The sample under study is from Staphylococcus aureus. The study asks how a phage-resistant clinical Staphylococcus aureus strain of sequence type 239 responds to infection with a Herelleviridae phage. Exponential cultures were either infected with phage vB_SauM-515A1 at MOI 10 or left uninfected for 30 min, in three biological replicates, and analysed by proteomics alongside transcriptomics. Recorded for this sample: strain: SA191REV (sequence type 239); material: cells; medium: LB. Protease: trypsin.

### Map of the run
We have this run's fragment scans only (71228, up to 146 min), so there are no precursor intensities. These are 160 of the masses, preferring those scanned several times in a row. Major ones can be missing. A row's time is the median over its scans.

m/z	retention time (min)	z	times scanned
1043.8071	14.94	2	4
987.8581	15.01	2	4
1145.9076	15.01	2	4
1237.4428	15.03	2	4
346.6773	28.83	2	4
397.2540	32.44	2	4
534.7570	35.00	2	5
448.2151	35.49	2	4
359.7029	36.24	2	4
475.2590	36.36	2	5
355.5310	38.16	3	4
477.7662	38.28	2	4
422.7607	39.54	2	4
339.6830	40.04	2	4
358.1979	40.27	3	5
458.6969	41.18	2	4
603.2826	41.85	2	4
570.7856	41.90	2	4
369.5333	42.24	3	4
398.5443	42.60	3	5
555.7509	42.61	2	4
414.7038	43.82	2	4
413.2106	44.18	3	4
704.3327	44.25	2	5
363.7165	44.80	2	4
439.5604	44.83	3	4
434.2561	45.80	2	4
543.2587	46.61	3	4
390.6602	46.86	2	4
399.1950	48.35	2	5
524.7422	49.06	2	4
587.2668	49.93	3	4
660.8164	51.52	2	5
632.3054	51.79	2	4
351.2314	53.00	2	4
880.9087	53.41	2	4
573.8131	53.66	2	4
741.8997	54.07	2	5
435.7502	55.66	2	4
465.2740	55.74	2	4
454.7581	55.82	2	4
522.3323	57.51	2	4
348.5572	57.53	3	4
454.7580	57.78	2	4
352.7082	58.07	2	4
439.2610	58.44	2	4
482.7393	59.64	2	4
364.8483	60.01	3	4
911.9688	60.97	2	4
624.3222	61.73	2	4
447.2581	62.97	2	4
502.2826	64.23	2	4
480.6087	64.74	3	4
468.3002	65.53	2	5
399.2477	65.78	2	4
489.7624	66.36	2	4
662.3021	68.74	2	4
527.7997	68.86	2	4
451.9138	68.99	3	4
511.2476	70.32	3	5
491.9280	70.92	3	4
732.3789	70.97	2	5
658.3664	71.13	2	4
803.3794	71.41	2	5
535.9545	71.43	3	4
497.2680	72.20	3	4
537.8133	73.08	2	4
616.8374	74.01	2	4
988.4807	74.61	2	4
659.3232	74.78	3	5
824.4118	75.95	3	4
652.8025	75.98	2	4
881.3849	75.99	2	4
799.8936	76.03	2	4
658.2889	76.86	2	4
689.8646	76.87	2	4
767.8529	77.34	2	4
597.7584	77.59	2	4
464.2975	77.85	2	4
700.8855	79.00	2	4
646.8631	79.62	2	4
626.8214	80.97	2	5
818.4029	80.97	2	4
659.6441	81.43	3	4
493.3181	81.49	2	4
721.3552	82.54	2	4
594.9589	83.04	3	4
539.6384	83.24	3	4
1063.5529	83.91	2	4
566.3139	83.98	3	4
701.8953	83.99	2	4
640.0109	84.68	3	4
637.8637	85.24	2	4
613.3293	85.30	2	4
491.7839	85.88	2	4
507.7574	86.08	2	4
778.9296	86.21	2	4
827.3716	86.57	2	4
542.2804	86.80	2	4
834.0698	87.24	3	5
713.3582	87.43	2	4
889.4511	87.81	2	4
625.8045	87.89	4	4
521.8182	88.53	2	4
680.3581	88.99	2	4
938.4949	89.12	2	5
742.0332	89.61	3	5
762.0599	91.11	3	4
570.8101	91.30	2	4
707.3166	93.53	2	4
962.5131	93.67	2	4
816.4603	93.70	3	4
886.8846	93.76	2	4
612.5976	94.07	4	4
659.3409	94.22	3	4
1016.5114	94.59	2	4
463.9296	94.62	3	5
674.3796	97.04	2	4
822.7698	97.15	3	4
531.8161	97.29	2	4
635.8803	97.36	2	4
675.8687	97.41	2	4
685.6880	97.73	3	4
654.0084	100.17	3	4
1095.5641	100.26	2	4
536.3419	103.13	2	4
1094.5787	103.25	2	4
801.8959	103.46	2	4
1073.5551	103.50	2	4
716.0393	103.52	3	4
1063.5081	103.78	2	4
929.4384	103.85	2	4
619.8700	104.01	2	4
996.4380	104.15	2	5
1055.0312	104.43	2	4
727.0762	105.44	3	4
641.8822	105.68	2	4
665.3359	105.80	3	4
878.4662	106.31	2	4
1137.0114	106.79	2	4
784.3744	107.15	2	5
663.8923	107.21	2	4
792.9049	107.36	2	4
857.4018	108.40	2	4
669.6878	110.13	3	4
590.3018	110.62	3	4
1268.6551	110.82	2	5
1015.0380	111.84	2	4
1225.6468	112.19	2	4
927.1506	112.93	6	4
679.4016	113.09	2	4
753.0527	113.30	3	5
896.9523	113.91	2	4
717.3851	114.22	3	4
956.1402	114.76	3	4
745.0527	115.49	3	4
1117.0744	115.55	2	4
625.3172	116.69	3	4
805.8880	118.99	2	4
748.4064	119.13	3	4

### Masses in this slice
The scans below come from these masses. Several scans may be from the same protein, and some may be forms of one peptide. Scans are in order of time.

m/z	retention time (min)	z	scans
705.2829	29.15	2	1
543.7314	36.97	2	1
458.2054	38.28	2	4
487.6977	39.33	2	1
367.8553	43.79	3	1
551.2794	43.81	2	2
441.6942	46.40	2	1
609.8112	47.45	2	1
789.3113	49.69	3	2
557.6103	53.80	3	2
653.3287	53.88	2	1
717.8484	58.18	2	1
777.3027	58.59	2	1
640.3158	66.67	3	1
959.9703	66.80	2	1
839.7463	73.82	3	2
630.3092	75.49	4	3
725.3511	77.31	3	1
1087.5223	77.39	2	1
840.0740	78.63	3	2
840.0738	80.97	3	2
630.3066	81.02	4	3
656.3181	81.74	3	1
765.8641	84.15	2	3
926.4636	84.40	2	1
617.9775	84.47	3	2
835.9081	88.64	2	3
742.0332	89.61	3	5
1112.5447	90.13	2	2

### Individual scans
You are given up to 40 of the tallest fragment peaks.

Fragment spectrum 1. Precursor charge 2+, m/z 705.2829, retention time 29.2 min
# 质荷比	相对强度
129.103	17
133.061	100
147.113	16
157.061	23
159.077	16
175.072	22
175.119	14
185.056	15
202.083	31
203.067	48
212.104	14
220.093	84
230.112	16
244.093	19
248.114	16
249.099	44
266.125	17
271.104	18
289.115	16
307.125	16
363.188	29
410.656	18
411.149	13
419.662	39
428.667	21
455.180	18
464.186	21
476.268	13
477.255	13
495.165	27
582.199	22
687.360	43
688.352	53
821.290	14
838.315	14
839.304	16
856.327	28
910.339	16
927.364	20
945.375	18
Explained peaks: 133.061 is y1; 220.093 is y2; 307.125 is y3; 266.125 is b2; 945.375 is b9; 202.083 is y2-18; 203.067 is y2-17; 289.115 is y3-18; 248.114 is b2-18; 249.099 is b2-17; 495.165 is b4-17; 582.199 is b5-17; 856.327 is b8-18; 428.667 is b8-18^2+; 927.364 is b9-18; 464.186 is b9-18^2+; 157.061 is int. SS-18; 159.077 is int. SA; 175.072 is int. SS; 212.104 is int. SAA-18; 230.112 is int. SAA
Best hit: QHMDSSTSAASSSN
How sure: 90%
Competing matches: n/a

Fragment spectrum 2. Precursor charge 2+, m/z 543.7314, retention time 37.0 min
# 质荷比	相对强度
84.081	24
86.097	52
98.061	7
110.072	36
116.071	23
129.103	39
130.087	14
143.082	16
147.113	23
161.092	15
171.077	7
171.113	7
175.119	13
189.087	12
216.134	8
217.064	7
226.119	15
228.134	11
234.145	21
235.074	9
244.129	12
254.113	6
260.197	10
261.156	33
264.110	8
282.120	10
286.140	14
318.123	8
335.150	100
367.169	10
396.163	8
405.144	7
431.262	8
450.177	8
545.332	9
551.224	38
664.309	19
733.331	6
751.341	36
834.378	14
Explained peaks: 175.119 is y1; 335.150 is y2; 450.177 is y3; 551.224 is y4; 664.309 is y5; 751.341 is y6; 189.087 is b2; 318.123 is y2-17; 733.331 is y6-18; 367.169 is y6-18^2+; 834.378 is y7-64; 171.077 is b2-18; 405.144 is b4-18; 161.092 is a2; 217.064 is int. M(+15.99)S-18; 235.074 is int. M(+15.99)S; 86.097 is imm L/I
Best hit: STM(+15.99)SITDC(+57.02)R
How sure: 99%
Competing matches: n/a

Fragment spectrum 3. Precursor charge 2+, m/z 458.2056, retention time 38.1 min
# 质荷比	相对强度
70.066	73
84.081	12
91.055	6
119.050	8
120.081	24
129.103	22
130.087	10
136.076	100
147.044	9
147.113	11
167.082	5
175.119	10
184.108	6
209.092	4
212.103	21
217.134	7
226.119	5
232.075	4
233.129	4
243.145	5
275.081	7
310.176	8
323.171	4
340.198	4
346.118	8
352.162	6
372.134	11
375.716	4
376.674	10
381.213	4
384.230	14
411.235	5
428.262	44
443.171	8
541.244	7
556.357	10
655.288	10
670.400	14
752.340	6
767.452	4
Explained peaks: 147.113 is y1; 310.176 is y2; 381.213 is y3; 541.244 is y4; 655.288 is y5; 752.340 is y6; 376.674 is y6^2+; 129.103 is y1-18; 130.087 is y1-17; 233.129 is a2; 184.108 is int. PN-28; 212.103 is int. PN; 232.075 is int. C(+57.02)A; 275.081 is int. NC(+57.02); 346.118 is int. NC(+57.02)A; 372.134 is int. PNC(+57.02); 443.171 is int. PNC(+57.02)A; 70.066 is imm P; 84.081 is imm K-17; 136.076 is imm Y
Best hit: YPNC(+57.02)AYK
How sure: 99%
Competing matches: n/a

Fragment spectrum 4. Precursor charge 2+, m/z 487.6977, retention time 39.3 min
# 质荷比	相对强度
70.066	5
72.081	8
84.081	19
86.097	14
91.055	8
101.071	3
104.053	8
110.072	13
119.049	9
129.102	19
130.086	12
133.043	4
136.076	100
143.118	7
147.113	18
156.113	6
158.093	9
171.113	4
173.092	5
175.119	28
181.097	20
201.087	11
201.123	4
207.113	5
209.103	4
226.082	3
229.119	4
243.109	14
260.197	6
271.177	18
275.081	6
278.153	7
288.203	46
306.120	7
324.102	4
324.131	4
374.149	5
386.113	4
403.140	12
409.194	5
Explained peaks: 147.113 is y1; 278.153 is y2; 409.194 is y3; 324.102 is b2; 129.102 is y1-18; 130.086 is y1-17; 374.149 is int. NQM; 403.140 is int. C(+57.02)NQ; 84.081 is imm K-17; 101.071 is imm Q; 104.053 is imm M; 133.043 is imm C(cam); 136.076 is imm Y
Best hit: YC(+57.02)NQMMK
How sure: 40%
Competing matches: another sequence or form (60%)

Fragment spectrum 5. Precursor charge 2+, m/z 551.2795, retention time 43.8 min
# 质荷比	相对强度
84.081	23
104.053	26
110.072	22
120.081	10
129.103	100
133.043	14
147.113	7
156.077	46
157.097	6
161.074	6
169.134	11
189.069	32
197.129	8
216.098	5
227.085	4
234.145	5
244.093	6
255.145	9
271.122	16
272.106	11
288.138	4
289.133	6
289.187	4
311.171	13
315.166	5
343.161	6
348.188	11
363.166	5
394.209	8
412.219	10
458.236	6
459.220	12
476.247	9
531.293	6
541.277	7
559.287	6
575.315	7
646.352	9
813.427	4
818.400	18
Explained peaks: 156.077 is y1; 255.145 is y2; 813.427 is y7; 289.133 is b2; 271.122 is b2-18; 272.106 is b2-17; 133.043 is a1; 311.171 is int. PVN; 315.166 is int. VNT; 363.166 is int. NTF; 412.219 is int. PVNT; 559.287 is int. PVNTF; 84.081 is imm K-17; 110.072 is imm H; 120.081 is imm F
Best hit: C(+57.02)KPVNTFVH
How sure: 50%
Competing matches: another sequence or form (50%)

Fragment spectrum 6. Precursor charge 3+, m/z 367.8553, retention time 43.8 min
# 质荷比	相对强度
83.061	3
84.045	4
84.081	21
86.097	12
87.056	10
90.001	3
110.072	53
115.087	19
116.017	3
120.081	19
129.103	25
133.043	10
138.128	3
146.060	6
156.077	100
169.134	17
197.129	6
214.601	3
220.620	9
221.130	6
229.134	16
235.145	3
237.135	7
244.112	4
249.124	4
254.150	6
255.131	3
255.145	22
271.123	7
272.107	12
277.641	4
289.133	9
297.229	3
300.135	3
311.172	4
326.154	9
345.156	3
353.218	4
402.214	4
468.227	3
Explained peaks: 156.077 is y1; 255.145 is y2; 402.214 is y3; 289.133 is b2; 237.135 is y2-18; 271.123 is b2-18; 272.107 is b2-17; 468.227 is b4-17; 133.043 is a1; 169.134 is int. PV-28; 197.129 is int. PV; 221.130 is int. TF-28; 249.124 is int. TF; 311.172 is int. PVN; 84.081 is imm K-17; 87.056 is imm N; 110.072 is imm H; 120.081 is imm F
Best hit: C(+57.02)KPVNTFVH
How sure: 95%
Competing matches: n/a

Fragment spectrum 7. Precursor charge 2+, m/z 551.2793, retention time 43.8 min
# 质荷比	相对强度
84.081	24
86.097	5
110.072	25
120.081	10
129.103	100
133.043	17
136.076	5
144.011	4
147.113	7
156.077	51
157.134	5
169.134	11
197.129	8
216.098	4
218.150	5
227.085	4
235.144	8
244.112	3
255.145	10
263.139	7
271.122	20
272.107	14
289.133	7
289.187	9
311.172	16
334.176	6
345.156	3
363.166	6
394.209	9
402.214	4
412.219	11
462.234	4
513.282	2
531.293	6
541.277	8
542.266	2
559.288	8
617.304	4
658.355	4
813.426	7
The same neutral mass as scan 6, in a different charge state and at about the same time. Shared peaks include that scan's b2, y1, y2 and y3.
Explained peaks: 156.077 is y1; 255.145 is y2; 402.214 is y3; 617.304 is y5; 813.426 is y7; 289.133 is b2; 271.122 is b2-18; 272.107 is b2-17; 133.043 is a1; 311.172 is int. PVN; 345.156 is int. NTF-18; 363.166 is int. NTF; 412.219 is int. PVNT; 462.234 is int. VNTF; 559.288 is int. PVNTF; 658.355 is int. PVNTFV; 84.081 is imm K-17; 110.072 is imm H; 120.081 is imm F
Best hit: C(+57.02)KPVNTFVH
How sure: 98%
Competing matches: n/a

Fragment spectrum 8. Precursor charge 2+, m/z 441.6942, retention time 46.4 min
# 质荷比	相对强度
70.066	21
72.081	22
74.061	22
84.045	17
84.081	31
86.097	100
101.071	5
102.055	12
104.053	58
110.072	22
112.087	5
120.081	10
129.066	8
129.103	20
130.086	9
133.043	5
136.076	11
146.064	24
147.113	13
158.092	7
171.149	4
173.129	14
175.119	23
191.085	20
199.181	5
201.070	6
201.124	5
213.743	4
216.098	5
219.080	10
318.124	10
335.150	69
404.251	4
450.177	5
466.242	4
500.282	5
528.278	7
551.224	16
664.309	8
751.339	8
Relative to scan 2, the neutral mass is about 204.07 Da lighter. The peaks in common include that scan's y1, y2, y3, y4, y5 and y6.
Explained peaks: 175.119 is y1; 335.150 is y2; 450.177 is y3; 551.224 is y4; 664.309 is y5; 751.339 is y6; 219.080 is b2; 158.092 is y1-17; 318.124 is y2-17; 201.070 is b2-18; 191.085 is a2; 173.129 is int. SI-28; 201.124 is int. SI; 74.061 is imm T; 86.097 is imm L/I; 104.053 is imm M; 112.087 is imm R-17; 133.043 is imm C(cam)
Best hit: MSITDC(+57.02)R
How sure: 99%
Competing matches: n/a

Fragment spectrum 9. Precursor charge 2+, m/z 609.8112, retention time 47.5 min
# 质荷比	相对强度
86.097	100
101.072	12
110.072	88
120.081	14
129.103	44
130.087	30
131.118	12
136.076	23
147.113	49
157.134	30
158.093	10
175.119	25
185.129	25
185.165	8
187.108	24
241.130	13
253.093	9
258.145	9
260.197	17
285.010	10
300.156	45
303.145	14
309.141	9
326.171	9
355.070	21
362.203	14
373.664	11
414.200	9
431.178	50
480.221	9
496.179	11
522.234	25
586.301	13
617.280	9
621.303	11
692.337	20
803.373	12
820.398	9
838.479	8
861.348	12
Explained peaks: 147.113 is y1; 362.203 is y3; 522.234 is y4; 621.303 is y5; 692.337 is y6; 820.398 is y7; 185.129 is b2; 300.156 is b3; 129.103 is y1-18; 130.087 is y1-17; 258.145 is y2-17; 803.373 is y7-17; 157.134 is a2; 414.200 is int. ADVQ; 86.097 is imm L/I; 101.072 is imm Q
Best hit: LADVQAVC(+57.02)SQK
How sure: 99%
Competing matches: n/a

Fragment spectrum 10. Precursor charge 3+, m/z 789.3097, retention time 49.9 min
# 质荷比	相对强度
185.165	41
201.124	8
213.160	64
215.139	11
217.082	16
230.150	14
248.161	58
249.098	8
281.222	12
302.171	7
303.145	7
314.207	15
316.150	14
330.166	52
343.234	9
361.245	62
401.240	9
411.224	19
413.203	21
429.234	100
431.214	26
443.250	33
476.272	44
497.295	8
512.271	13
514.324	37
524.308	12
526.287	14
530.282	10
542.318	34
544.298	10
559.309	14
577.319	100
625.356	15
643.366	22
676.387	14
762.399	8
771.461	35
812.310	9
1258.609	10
Explained peaks: 812.310 is y6; 249.098 is b2-17
Best hit: QHMDSSTSAASSSNYC(+57.02)N(+0.98)QMMK
How sure: 35%
Competing matches: QHMDSSTSAASSSNYC(+57.02)NQ(+0.98)MMK (15%); another sequence or form (50%)

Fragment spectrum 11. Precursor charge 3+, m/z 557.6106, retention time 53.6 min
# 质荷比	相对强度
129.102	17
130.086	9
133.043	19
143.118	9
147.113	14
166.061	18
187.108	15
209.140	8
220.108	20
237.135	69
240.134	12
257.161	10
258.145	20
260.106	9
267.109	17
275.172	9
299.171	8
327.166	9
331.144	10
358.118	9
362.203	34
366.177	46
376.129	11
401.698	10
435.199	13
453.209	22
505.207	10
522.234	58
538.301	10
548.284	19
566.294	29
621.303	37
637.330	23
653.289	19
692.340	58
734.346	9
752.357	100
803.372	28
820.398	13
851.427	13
Against scan 9, this peptide measures about 452.20 Da heavier. The peaks in common include scan 9's y1, y3, y4, y5, y6 and y7. Shifted by that mass: that scan's b2 to 637.330 (b6 here), b3 to 752.357 (b7 here).
Explained peaks: 147.113 is y1; 275.172 is y2; 362.203 is y3; 522.234 is y4; 621.303 is y5; 692.340 is y6; 820.398 is y7; 237.135 is b2; 366.177 is b3; 453.209 is b4; 566.294 is b5; 637.330 is b6; 752.357 is b7; 851.427 is b8; 129.102 is y1-18; 130.086 is y1-17; 257.161 is y2-18; 258.145 is y2-17; 505.207 is y4-17; 803.372 is y7-17; 401.698 is y7-18^2+; 435.199 is b4-18; 548.284 is b5-18; 734.346 is b7-18; 209.140 is a2; 538.301 is a5; 260.106 is int. VC(+57.02); 267.109 is int. HE; 299.171 is int. VQA; 331.144 is int. AVC(+57.02); 358.118 is int. C(+57.02)SQ-18; 376.129 is int. C(+57.02)SQ; 133.043 is imm C(cam)
Best hit: VHESLADVQAVC(+57.02)SQK
How sure: 99%
Competing matches: n/a

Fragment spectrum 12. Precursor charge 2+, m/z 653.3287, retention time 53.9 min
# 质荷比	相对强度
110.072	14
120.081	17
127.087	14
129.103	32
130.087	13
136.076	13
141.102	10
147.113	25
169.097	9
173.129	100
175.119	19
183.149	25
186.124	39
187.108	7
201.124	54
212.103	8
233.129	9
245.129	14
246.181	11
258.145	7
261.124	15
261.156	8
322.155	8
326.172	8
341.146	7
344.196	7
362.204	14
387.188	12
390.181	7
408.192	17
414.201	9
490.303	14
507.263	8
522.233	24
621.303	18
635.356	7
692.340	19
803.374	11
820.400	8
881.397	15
Relative to scan 9, the neutral mass is about 87.04 Da heavier. Shared peaks include that scan's y1, y3, y4, y5, y6 and y7. Moved by the same mass: that scan's b3 to 387.188 (b4 here).
Explained peaks: 147.113 is y1; 362.204 is y3; 522.233 is y4; 621.303 is y5; 692.340 is y6; 820.400 is y7; 201.124 is b2; 387.188 is b4; 129.103 is y1-18; 130.087 is y1-17; 258.145 is y2-17; 344.196 is y3-18; 803.374 is y7-17; 173.129 is a2; 414.201 is int. ADVQ
Best hit: SLADVQAVC(+57.02)SQK
How sure: 99%
Competing matches: n/a

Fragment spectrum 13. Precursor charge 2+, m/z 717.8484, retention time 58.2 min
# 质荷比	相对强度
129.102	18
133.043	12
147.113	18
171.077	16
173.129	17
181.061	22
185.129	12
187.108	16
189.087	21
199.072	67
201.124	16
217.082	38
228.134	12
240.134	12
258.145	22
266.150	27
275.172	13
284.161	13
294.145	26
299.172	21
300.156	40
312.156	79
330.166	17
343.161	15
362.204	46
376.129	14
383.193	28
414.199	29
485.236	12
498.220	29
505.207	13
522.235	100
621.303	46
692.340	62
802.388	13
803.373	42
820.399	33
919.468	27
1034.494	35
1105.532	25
Relative to scan 12, the neutral mass is about 129.04 Da heavier. The peaks in common include scan 12's y1, y3, y4, y5, y6 and y7. Shifted by that mass: that scan's b2 to 330.166 (b3 here).
Explained peaks: 147.113 is y1; 275.172 is y2; 362.204 is y3; 522.235 is y4; 621.303 is y5; 692.340 is y6; 820.399 is y7; 919.468 is y8; 1034.494 is y9; 1105.532 is y10; 217.082 is b2; 330.166 is b3; 129.102 is y1-18; 258.145 is y2-17; 505.207 is y4-17; 802.388 is y7-18; 803.373 is y7-17; 199.072 is b2-18; 312.156 is b3-18; 383.193 is b4-18; 498.220 is b5-18; 189.087 is a2; 173.129 is int. SL-28; 185.129 is int. LA; 201.124 is int. SL; 228.134 is int. VQ; 299.172 is int. VQA; 300.156 is int. LAD; 343.161 is int. DVQ; 376.129 is int. C(+57.02)SQ; 414.199 is int. ADVQ; 133.043 is imm C(cam)
Best hit: ESLADVQAVC(+57.02)SQK
How sure: 99%
Competing matches: n/a

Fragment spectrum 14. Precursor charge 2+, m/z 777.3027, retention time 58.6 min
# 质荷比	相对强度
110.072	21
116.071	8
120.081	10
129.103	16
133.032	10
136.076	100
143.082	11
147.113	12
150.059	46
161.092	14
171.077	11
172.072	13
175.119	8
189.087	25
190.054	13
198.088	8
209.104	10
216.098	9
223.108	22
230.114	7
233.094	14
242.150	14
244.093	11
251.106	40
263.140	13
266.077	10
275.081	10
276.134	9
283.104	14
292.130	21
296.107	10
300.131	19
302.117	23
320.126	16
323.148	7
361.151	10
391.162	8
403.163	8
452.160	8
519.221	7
Explained peaks: 150.059 is y1; 251.106 is y2; 172.072 is b2; 300.131 is b3; 233.094 is y2-18; 320.126 is y3-18; 283.104 is b3-17; 161.092 is int. ST-28; 171.077 is int. ST-18; 189.087 is int. ST; 198.088 is int. TN-18; 216.098 is int. TN; 230.114 is int. QT; 275.081 is int. NC(+57.02); 292.130 is int. YQ; 452.160 is int. C(+57.02)YQ; 136.076 is imm Y
Best hit: NGQTNC(+57.02)YQSYSTM
How sure: 55%
Competing matches: another sequence or form (45%)

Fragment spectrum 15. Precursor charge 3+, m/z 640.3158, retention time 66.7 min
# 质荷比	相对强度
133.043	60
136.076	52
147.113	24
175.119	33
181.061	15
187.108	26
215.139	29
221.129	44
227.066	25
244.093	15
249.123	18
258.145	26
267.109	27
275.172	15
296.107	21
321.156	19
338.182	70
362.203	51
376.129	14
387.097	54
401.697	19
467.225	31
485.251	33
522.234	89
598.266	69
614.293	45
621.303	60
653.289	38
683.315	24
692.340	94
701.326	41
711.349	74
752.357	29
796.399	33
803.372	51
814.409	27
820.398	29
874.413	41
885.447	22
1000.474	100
Against scan 11, the neutral mass is about 248.12 Da heavier. Recurring here: that scan's y1, y2, y3, y4, y5, y6 and y7. Shifted by that mass: that scan's b2 to 485.251 (b4 here), b3 to 614.293 (b5 here), b4 to 701.326 (b6 here), b5 to 814.409 (b7 here), b6 to 885.447 (b8 here).
Explained peaks: 147.113 is y1; 275.172 is y2; 362.203 is y3; 522.234 is y4; 621.303 is y5; 692.340 is y6; 820.398 is y7; 249.123 is b2; 485.251 is b4; 614.293 is b5; 701.326 is b6; 814.409 is b7; 885.447 is b8; 1000.474 is b9; 258.145 is y2-17; 803.372 is y7-17; 401.697 is y7-18^2+; 683.315 is b6-18; 796.399 is b7-18; 221.129 is a2; 267.109 is int. HE; 376.129 is int. C(+57.02)SQ; 467.225 is int. HESL; 133.043 is imm C(cam)
Best hit: TFVHESLADVQAVC(+57.02)SQK
How sure: 99%
Competing matches: n/a

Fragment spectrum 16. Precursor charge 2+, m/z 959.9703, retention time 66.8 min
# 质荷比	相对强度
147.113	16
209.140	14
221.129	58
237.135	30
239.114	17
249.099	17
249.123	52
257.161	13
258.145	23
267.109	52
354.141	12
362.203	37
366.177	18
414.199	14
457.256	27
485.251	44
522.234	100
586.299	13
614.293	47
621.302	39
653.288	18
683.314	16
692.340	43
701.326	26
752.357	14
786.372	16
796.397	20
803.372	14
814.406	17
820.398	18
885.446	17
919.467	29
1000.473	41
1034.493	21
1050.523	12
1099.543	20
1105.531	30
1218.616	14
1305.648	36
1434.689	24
Same neutral mass as scan 15, in a different charge state and at about the same time. Recurring here: that scan's b8, b9, y1, y3, y4, y5, y6 and y7.
Explained peaks: 147.113 is y1; 362.203 is y3; 522.234 is y4; 621.302 is y5; 692.340 is y6; 820.398 is y7; 919.467 is y8; 1034.493 is y9; 1105.531 is y10; 1218.616 is y11; 1305.648 is y12; 1434.689 is y13; 786.372 is y14^2+; 249.123 is b2; 485.251 is b4; 614.293 is b5; 701.326 is b6; 814.406 is b7; 885.446 is b8; 1000.473 is b9; 1099.543 is b10; 257.161 is y2-18; 258.145 is y2-17; 803.372 is y7-17; 683.314 is b6-18; 796.397 is b7-18; 221.129 is a2; 457.256 is a4; 586.299 is a5; 209.140 is int. VH-28; 237.135 is int. VH; 239.114 is int. HE-28; 249.099 is int. HE-18; 267.109 is int. HE; 354.141 is int. HES; 366.177 is int. VHE; 414.199 is int. ADVQ
Best hit: TFVHESLADVQAVC(+57.02)SQK
How sure: 99%
Competing matches: n/a

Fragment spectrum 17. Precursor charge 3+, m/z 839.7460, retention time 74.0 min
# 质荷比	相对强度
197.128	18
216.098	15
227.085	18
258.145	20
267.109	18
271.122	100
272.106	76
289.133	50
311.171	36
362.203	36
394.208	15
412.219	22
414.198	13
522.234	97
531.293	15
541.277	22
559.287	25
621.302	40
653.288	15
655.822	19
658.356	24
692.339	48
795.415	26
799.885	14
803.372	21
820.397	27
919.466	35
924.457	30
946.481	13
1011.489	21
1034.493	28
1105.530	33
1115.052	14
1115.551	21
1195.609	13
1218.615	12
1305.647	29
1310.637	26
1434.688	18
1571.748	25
Relative to scan 16, this peptide measures about 598.29 Da heavier. The peaks in common include scan 16's y6, y7, y8, y9, y10, y11, y12 and y13.
Explained peaks: 362.203 is y3; 522.234 is y4; 621.302 is y5; 692.339 is y6; 820.397 is y7; 919.466 is y8; 1034.493 is y9; 1105.530 is y10; 1218.615 is y11; 1305.647 is y12; 1434.688 is y13; 1571.748 is y14; 1115.052 is y20^2+; 289.133 is b2; 946.481 is b8; 799.885 is b14^2+; 258.145 is y2-17; 803.372 is y7-17; 271.122 is b2-18; 272.106 is b2-17; 197.128 is int. PV; 216.098 is int. NT; 267.109 is int. HE; 311.171 is int. PVN; 412.219 is int. PVNT; 414.198 is int. ADVQ; 559.287 is int. PVNTF; 658.356 is int. PVNTFV; 1115.551 is y20^2+ isotope
Best hit: C(+57.02)KPVNTFVHESLADVQAVC(+57.02)SQK
How sure: 99%
Competing matches: n/a

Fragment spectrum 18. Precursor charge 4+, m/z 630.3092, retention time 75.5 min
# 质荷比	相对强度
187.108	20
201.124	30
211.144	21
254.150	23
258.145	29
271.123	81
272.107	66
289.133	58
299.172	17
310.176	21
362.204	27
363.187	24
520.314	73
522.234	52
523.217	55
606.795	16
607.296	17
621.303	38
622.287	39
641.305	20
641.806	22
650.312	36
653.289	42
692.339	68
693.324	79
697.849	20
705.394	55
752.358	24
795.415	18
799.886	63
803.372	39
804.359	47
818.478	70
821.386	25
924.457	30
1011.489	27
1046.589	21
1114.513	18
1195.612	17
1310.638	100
Against scan 17, the neutral mass is about 0.99 Da heavier. The peaks in common include scan 17's b2 and b14^2+. Shifted by that mass: scan 17's y3 to 363.187, y4 to 523.217, y5 to 622.287, y6 to 693.324, y7 to 821.386.
Explained peaks: 363.187 is y3; 523.217 is y4; 622.287 is y5; 693.324 is y6; 821.386 is y7; 289.133 is b2; 606.795 is b10^2+; 650.312 is b11^2+; 799.886 is b14^2+; 258.145 is y2-18; 803.372 is y7-18; 804.359 is y7-17; 271.123 is b2-18; 272.107 is b2-17; 641.305 is b11-18^2+; 697.849 is b12-18^2+; 201.124 is int. SL; 299.172 is int. VQA; 607.296 is b10^2+ isotope; 641.806 is b11-18^2+ isotope
Best hit: C(+57.02)KPVNTFVHESLADVQAVC(+57.02)SQ(+0.98)K
How sure: 70%
Competing matches: C(+57.02)KPVNTFVHESLADVQ(+0.98)AVC(+57.02)SQK (10%); another sequence or form (20%)

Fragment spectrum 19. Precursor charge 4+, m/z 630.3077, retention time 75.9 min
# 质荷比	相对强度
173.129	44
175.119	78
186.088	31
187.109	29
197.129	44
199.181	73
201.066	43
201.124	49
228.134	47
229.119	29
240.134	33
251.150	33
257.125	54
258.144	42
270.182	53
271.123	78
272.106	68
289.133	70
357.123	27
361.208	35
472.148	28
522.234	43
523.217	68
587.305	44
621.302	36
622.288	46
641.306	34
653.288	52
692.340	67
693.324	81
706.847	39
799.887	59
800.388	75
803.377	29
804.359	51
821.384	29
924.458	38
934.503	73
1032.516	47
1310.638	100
Relative to scan 17, the neutral mass is about 0.99 Da heavier. Recurring here: that scan's b2 and b14^2+. Shifted by that mass: scan 17's y4 to 523.217, y5 to 622.288, y6 to 693.324, y7 to 821.384.
Explained peaks: 523.217 is y4; 622.288 is y5; 693.324 is y6; 821.384 is y7; 289.133 is b2; 706.847 is b12^2+; 799.887 is b14^2+; 258.144 is y2-18; 803.377 is y7-18; 804.359 is y7-17; 271.123 is b2-18; 272.106 is b2-17; 641.306 is b11-18^2+; 800.388 is b14^2+ isotope
Best hit: C(+57.02)KPVNTFVHESLADVQAVC(+57.02)SQ(+0.98)K
How sure: 65%
Competing matches: C(+57.02)KPVNTFVHESLADVQ(+0.98)AVC(+57.02)SQK (15%); another sequence or form (20%)

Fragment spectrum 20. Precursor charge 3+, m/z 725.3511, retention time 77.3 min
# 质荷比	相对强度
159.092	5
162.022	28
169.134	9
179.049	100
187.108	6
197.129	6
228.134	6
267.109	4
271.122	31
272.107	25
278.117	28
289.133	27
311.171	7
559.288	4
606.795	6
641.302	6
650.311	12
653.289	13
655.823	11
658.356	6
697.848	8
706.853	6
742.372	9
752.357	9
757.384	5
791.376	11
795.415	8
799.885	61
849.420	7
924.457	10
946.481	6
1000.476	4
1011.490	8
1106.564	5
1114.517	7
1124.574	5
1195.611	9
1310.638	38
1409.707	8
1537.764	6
Relative to scan 17, the neutral mass is about 343.18 Da lighter. The peaks in common include that scan's b2, b8 and b14^2+. Moved by the same mass: scan 17's y4 to 179.049 (y1 here), y5 to 278.117 (y2 here).
Explained peaks: 179.049 is y1; 278.117 is y2; 289.133 is b2; 946.481 is b8; 606.795 is b10^2+; 650.311 is b11^2+; 706.853 is b12^2+; 742.372 is b13^2+; 799.885 is b14^2+; 849.420 is b15^2+; 271.122 is b2-18; 272.107 is b2-17; 641.302 is b11-18^2+; 697.848 is b12-18^2+; 791.376 is b14-17^2+; 169.134 is int. PV-28; 197.129 is int. PV; 228.134 is int. VQ; 267.109 is int. HE; 311.171 is int. PVN; 559.288 is int. PVNTF; 658.356 is int. PVNTFV
Best hit: C(+57.02)KPVNTFVHESLADVQAVC(+57.02)
How sure: 99%
Competing matches: n/a

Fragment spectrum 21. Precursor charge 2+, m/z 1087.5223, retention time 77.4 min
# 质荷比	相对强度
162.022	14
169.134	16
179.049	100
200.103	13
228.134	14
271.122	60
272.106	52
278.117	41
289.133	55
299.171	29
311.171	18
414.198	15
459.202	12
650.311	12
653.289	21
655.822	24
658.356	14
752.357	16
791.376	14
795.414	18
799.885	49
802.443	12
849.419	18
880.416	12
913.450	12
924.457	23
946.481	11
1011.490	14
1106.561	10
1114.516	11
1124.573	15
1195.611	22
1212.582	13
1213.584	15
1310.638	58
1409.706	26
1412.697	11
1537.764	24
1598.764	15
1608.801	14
Same neutral mass as scan 20, at another charge and at about the same time. The peaks in common include that scan's b2, b8, b11^2+, b14^2+, b15^2+, y1 and y2.
Explained peaks: 179.049 is y1; 278.117 is y2; 289.133 is b2; 946.481 is b8; 1212.582 is b10; 650.311 is b11^2+; 1412.697 is b12; 1598.764 is b14; 799.885 is b14^2+; 849.419 is b15^2+; 913.450 is b16^2+; 459.202 is y4-18; 271.122 is b2-18; 272.106 is b2-17; 791.376 is b14-17^2+; 200.103 is int. QA; 228.134 is int. VQ; 299.171 is int. VQA; 311.171 is int. PVN; 414.198 is int. ADVQ; 658.356 is int. PVNTFV; 1213.584 is b10 isotope
Best hit: C(+57.02)KPVNTFVHESLADVQAVC(+57.02)
How sure: 99%
Competing matches: n/a

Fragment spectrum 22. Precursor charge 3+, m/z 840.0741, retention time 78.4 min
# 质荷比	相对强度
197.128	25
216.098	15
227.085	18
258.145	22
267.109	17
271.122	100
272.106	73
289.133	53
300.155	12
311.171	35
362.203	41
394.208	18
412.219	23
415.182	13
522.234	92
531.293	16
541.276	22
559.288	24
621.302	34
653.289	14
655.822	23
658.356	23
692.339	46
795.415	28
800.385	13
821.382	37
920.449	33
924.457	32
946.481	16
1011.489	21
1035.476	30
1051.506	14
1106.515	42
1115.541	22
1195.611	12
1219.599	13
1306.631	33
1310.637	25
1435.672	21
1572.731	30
Against scan 17, this peptide measures about 0.98 Da heavier. Recurring here: that scan's b2, b8, y3, y4, y5 and y6. Moved by the same mass: scan 17's y7 to 821.382, y8 to 920.449, y9 to 1035.476, y10 to 1106.515, y11 to 1219.599.
Explained peaks: 362.203 is y3; 522.234 is y4; 621.302 is y5; 692.339 is y6; 821.382 is y7; 920.449 is y8; 1035.476 is y9; 1106.515 is y10; 1219.599 is y11; 1306.631 is y12; 1435.672 is y13; 1572.731 is y14; 1115.541 is y20^2+; 289.133 is b2; 300.155 is b5^2+; 946.481 is b8; 258.145 is y2-17; 271.122 is b2-18; 272.106 is b2-17; 197.128 is int. PV; 216.098 is int. NT; 267.109 is int. HE; 311.171 is int. PVN; 412.219 is int. PVNT; 415.182 is int. ADVQ(+0.98); 559.288 is int. PVNTF; 658.356 is int. PVNTFV
Best hit: C(+57.02)KPVNTFVHESLADVQ(+0.98)AVC(+57.02)SQK
How sure: 99%
Competing matches: n/a

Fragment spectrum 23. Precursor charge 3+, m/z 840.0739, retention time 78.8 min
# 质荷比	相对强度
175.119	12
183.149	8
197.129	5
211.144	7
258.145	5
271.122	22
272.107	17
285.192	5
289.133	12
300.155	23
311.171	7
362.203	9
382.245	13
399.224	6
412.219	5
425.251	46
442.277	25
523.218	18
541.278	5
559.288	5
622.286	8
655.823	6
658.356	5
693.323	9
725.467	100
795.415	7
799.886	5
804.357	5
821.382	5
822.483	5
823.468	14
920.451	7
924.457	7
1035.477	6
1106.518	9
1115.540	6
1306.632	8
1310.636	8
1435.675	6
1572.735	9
The same precursor as scan 22 and at about the same time. A modification may sit on another residue here, which would move the fragments between the two sites. Recurring here: scan 22's y7, y8, y9, y10, y12, y13, y14 and y20^2+.
Explained peaks: 523.218 is y4; 622.286 is y5; 693.323 is y6; 821.382 is y7; 920.451 is y8; 1035.477 is y9; 1106.518 is y10; 1306.632 is y12; 1435.675 is y13; 1572.735 is y14; 1115.540 is y20^2+; 289.133 is b2; 300.155 is b5^2+; 799.886 is b14^2+; 258.145 is y2-18; 804.357 is y7-17; 271.122 is b2-18; 272.107 is b2-17; 311.171 is int. PVN; 399.224 is int. LADV; 412.219 is int. PVNT; 559.288 is int. PVNTF; 658.356 is int. PVNTFV
Best hit: C(+57.02)KPVNTFVHESLADVQAVC(+57.02)SQ(+0.98)K
How sure: 95%
Competing matches: n/a

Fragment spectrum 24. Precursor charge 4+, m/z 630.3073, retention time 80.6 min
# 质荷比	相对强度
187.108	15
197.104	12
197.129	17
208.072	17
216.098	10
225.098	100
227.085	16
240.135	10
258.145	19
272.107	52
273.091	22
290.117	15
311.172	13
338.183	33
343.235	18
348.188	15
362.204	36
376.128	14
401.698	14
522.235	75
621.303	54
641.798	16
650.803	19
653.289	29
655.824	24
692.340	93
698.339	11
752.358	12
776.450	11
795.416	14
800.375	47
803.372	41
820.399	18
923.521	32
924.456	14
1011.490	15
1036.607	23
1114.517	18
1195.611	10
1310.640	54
Explained peaks: 362.204 is y3; 522.235 is y4; 621.303 is y5; 692.340 is y6; 820.399 is y7; 650.803 is b11^2+; 800.375 is b14^2+; 258.145 is y2-17; 803.372 is y7-17; 401.698 is y7-18^2+; 272.107 is b2-17; 641.798 is b11-18^2+; 698.339 is b12-18^2+; 197.129 is int. PV; 216.098 is int. SQ; 376.128 is int. C(+57.02)SQ
Best hit: C(+57.02)KPVN(+0.98)TFVHESLADVQAVC(+57.02)SQK
How sure: 45%
Competing matches: another sequence or form (55%)

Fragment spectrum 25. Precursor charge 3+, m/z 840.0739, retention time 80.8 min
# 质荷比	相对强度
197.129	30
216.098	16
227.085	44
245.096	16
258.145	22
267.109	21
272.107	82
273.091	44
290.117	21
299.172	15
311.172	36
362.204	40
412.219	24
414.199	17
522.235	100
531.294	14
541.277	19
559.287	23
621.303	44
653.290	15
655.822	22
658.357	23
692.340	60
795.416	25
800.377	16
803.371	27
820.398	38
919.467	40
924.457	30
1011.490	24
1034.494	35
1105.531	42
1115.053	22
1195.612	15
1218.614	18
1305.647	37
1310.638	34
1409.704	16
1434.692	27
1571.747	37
Explained peaks: -
Best hit: not identified

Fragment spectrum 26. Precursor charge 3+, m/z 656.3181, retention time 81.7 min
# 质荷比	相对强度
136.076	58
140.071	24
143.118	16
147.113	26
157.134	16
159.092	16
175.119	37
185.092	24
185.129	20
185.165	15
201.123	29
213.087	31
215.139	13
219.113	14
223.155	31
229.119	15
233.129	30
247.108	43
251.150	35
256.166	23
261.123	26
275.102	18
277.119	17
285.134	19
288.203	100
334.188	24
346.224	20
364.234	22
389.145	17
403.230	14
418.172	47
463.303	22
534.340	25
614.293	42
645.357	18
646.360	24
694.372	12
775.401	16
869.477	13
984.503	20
Explained peaks: 418.172 is y3; 614.293 is y5; 251.150 is b2; 364.234 is b3; 463.303 is b4; 534.340 is b5; 694.372 is b6; 775.401 is b14^2+; 346.224 is b3-18; 223.155 is a2; 334.188 is int. PVH; 136.076 is imm Y
Best hit: HIIVAC(+57.02)EGNPYVPVHFD
How sure: 90%
Competing matches: n/a

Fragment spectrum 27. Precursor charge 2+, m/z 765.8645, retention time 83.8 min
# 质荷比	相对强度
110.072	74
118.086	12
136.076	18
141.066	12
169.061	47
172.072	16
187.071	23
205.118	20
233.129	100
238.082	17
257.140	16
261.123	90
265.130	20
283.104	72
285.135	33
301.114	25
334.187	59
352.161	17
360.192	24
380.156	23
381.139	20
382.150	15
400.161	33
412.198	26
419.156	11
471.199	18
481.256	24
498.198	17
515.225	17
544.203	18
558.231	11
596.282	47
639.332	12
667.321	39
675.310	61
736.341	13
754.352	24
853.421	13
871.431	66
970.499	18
Explained peaks: 118.086 is y1; 205.118 is y2; 675.310 is y6; 871.431 is y8; 970.499 is y9; 187.071 is b2; 301.114 is b3; 853.421 is y8-18; 169.061 is b2-18; 283.104 is b3-18; 380.156 is b4-18; 381.139 is b4-17; 544.203 is b5-17; 172.072 is int. GN; 233.129 is int. PY-28; 257.140 is int. HF-28; 261.123 is int. PY; 285.135 is int. HF; 334.187 is int. PVH; 360.192 is int. PYV; 400.161 is int. HFD; 471.199 is int. HFDA; 481.256 is int. PVHF; 596.282 is int. PVHFD; 667.321 is int. PVHFDA; 110.072 is imm H; 136.076 is imm Y
Best hit: EGNPYVPVHFDASV
How sure: 99%
Competing matches: n/a

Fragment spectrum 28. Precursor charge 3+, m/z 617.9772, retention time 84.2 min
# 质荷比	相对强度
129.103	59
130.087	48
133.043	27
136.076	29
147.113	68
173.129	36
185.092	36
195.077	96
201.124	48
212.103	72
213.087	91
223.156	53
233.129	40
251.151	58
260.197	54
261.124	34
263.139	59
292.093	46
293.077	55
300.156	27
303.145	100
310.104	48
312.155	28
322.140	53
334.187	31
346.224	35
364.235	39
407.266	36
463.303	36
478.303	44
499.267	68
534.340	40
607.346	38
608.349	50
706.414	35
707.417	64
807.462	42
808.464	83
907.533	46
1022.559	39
Relative to scan 26, the neutral mass is about 115.02 Da lighter. Shared peaks include that scan's b2, b3, b4 and b5. Moved by the same mass: that scan's y3 to 303.145 (y2 here), y5 to 499.267 (y4 here).
Explained peaks: 303.145 is y2; 499.267 is y4; 251.151 is b2; 364.235 is b3; 463.303 is b4; 534.340 is b5; 346.224 is b3-18; 223.156 is a2; 334.187 is int. PVH; 133.043 is imm C(cam); 136.076 is imm Y
Best hit: HIIVAC(+57.02)EGNPYVPVHF
How sure: 90%
Competing matches: n/a

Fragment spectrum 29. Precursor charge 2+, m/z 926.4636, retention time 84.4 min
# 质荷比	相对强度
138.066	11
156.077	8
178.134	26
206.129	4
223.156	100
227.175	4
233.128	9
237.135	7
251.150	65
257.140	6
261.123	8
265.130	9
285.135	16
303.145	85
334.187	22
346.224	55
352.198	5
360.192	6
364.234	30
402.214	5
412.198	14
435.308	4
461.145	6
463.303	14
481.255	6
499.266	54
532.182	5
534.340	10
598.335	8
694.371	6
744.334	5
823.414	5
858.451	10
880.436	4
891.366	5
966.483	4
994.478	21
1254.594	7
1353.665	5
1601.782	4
Same neutral mass as scan 28, at another charge and at about the same time. The peaks in common include that scan's b2, b3, b4, b5, y2 and y4.
Explained peaks: 303.145 is y2; 402.214 is y3; 499.266 is y4; 598.335 is y5; 858.451 is y7; 1601.782 is y14; 251.150 is b2; 364.234 is b3; 463.303 is b4; 534.340 is b5; 694.371 is b6; 823.414 is b7; 880.436 is b8; 994.478 is b9; 1254.594 is b11; 1353.665 is b12; 285.135 is y2-18; 481.255 is y4-18; 346.224 is b3-18; 223.156 is a2; 435.308 is a4; 966.483 is a9; 227.175 is int. II; 233.128 is int. PY-28; 237.135 is int. VH; 261.123 is int. PY; 334.187 is int. PVH; 360.192 is int. PYV; 461.145 is int. C(+57.02)EGN
Best hit: HIIVAC(+57.02)EGNPYVPVHF
How sure: 99%
Competing matches: n/a

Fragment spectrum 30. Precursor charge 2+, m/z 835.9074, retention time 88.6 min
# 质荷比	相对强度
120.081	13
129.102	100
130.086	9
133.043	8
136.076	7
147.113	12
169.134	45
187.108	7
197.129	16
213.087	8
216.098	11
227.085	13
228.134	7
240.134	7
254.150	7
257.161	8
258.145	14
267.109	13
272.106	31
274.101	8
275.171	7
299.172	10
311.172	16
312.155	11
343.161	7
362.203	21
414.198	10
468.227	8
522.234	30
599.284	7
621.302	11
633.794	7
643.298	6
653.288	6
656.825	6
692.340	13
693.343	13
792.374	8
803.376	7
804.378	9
Same neutral mass as scan 11, in a different charge state, but 35 min later. Shared peaks include that scan's y1, y2, y3, y4, y5 and y6.
Explained peaks: 147.113 is y1; 275.171 is y2; 362.203 is y3; 522.234 is y4; 621.302 is y5; 692.340 is y6; 129.102 is y1-18; 130.086 is y1-17; 257.161 is y2-18; 258.145 is y2-17; 803.376 is y7-17; 299.172 is int. VQA; 343.161 is int. DVQ; 414.198 is int. ADVQ; 133.043 is imm C(cam)
Best hit: VHESLADVQAVC(+57.02)SQK
How sure: 90%
Competing matches: n/a

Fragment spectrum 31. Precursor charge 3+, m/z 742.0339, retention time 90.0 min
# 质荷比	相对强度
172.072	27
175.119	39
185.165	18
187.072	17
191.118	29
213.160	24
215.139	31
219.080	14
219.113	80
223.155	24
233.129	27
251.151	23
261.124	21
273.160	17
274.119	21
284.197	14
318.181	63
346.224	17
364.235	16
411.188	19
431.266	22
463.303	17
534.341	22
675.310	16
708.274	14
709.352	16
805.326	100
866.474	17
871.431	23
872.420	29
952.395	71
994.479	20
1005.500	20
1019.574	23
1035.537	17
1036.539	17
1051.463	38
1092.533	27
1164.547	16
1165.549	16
Compared with scan 26, the neutral mass is about 257.15 Da heavier. The peaks in common include scan 26's b2, b3, b4 and b5. Shifted by that mass: that scan's y3 to 675.310 (y6 here), y5 to 871.431 (y8 here).
Explained peaks: 675.310 is y6; 871.431 is y8; 251.151 is b2; 364.235 is b3; 463.303 is b4; 534.341 is b5; 994.479 is b9; 346.224 is b3-18; 223.155 is a2
Best hit: HIIVAC(+57.02)EGNPYVPVHFDASV
How sure: 90%
Competing matches: n/a

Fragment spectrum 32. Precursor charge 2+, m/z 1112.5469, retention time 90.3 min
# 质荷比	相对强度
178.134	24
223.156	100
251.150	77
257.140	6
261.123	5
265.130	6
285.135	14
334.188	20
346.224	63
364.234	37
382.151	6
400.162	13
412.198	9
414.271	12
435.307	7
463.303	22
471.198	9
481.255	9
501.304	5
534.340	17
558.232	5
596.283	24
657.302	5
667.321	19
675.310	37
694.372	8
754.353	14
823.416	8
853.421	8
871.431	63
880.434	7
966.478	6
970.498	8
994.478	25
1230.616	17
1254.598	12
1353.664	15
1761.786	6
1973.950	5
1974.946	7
The same neutral mass as scan 31, in a different charge state and at about the same time. The peaks in common include scan 31's b2, b3, b4, b5, b9, y6 and y8.
Explained peaks: 675.310 is y6; 871.431 is y8; 970.498 is y9; 1230.616 is y11; 1761.786 is y16; 1973.950 is y18; 251.150 is b2; 364.234 is b3; 463.303 is b4; 534.340 is b5; 694.372 is b6; 823.416 is b7; 880.434 is b8; 994.478 is b9; 1254.598 is b11; 1353.664 is b12; 657.302 is y6-18; 853.421 is y8-18; 346.224 is b3-18; 223.156 is a2; 435.307 is a4; 966.478 is a9; 257.140 is int. HF-28; 261.123 is int. PY; 285.135 is int. HF; 334.188 is int. PVH; 400.162 is int. HFD; 471.198 is int. HFDA; 481.255 is int. PVHF; 596.283 is int. PVHFD; 667.321 is int. PVHFDA; 1974.946 is y18 isotope
Best hit: HIIVAC(+57.02)EGNPYVPVHFDASV
How sure: 99%
Competing matches: n/a

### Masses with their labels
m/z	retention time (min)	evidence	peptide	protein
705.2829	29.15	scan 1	QHMDSSTSAASSSN	RNASE1 of Bos taurus, a contaminant
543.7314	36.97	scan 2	STM(+15.99)SITDC(+57.02)R	RNASE1 of Bos taurus, a contaminant
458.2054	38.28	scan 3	YPNC(+57.02)AYK	RNASE1 of Bos taurus, a contaminant
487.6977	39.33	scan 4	YC(+57.02)NQMMK (only a guess)	RNASE1 of Bos taurus, a contaminant, if the peptide is right
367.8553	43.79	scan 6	C(+57.02)KPVNTFVH	RNASE1 of Bos taurus, a contaminant
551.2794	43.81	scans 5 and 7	C(+57.02)KPVNTFVH	RNASE1 of Bos taurus, a contaminant
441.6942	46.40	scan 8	MSITDC(+57.02)R	RNASE1 of Bos taurus, a contaminant
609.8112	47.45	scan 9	LADVQAVC(+57.02)SQK	RNASE1 of Bos taurus, a contaminant
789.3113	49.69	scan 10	QHMDSSTSAASSSNYC(+57.02)N(+0.98)QMMK (only a guess)	RNASE1 of Bos taurus, a contaminant, if the peptide is right
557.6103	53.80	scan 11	VHESLADVQAVC(+57.02)SQK	RNASE1 of Bos taurus, a contaminant
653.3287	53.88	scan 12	SLADVQAVC(+57.02)SQK	RNASE1 of Bos taurus, a contaminant
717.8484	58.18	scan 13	ESLADVQAVC(+57.02)SQK	RNASE1 of Bos taurus, a contaminant
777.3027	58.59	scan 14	NGQTNC(+57.02)YQSYSTM (uncertain)	RNASE1 of Bos taurus, a contaminant, if the peptide is right
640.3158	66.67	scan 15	TFVHESLADVQAVC(+57.02)SQK	RNASE1 of Bos taurus, a contaminant
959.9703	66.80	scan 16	TFVHESLADVQAVC(+57.02)SQK	RNASE1 of Bos taurus, a contaminant
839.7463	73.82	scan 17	C(+57.02)KPVNTFVHESLADVQAVC(+57.02)SQK	RNASE1 of Bos taurus, a contaminant
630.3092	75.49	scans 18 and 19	C(+57.02)KPVNTFVHESLADVQAVC(+57.02)SQ(+0.98)K (uncertain)	RNASE1 of Bos taurus, a contaminant, if the peptide is right
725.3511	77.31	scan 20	C(+57.02)KPVNTFVHESLADVQAVC(+57.02)	RNASE1 of Bos taurus, a contaminant
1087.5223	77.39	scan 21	C(+57.02)KPVNTFVHESLADVQAVC(+57.02)	RNASE1 of Bos taurus, a contaminant
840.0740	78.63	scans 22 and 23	C(+57.02)KPVNTFVHESLADVQ(+0.98)AVC(+57.02)SQK	RNASE1 of Bos taurus, a contaminant
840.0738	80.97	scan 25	no label	-
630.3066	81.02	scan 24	C(+57.02)KPVN(+0.98)TFVHESLADVQAVC(+57.02)SQK (only a guess)	RNASE1 of Bos taurus, a contaminant, if the peptide is right
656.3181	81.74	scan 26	HIIVAC(+57.02)EGNPYVPVHFD	RNASE1 of Bos taurus, a contaminant
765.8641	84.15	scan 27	EGNPYVPVHFDASV	RNASE1 of Bos taurus, a contaminant
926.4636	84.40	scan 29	HIIVAC(+57.02)EGNPYVPVHF	RNASE1 of Bos taurus, a contaminant
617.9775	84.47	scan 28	HIIVAC(+57.02)EGNPYVPVHF	RNASE1 of Bos taurus, a contaminant
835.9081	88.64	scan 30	VHESLADVQAVC(+57.02)SQK	RNASE1 of Bos taurus, a contaminant
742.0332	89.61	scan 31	HIIVAC(+57.02)EGNPYVPVHFDASV	RNASE1 of Bos taurus, a contaminant
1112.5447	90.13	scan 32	HIIVAC(+57.02)EGNPYVPVHFDASV	RNASE1 of Bos taurus, a contaminant

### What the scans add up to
- Scans 1, 2, 3, 6, 7, 8, 9, 11, 12, 13, 15, 16, 17, 19, 20, 21, 22, 23, 26, 27, 28, 29, 30, 31 and 32: 16 peptides of Ribonuclease pancreatic (RNASE1, P61823, Bos taurus), a common contaminant. These scans cover residues 37-50, 66-87, 103-111, 118-124 and 131-150 of its 150 residues. Scans 4, 5, 10, 14, 18 and 24 may belong here too.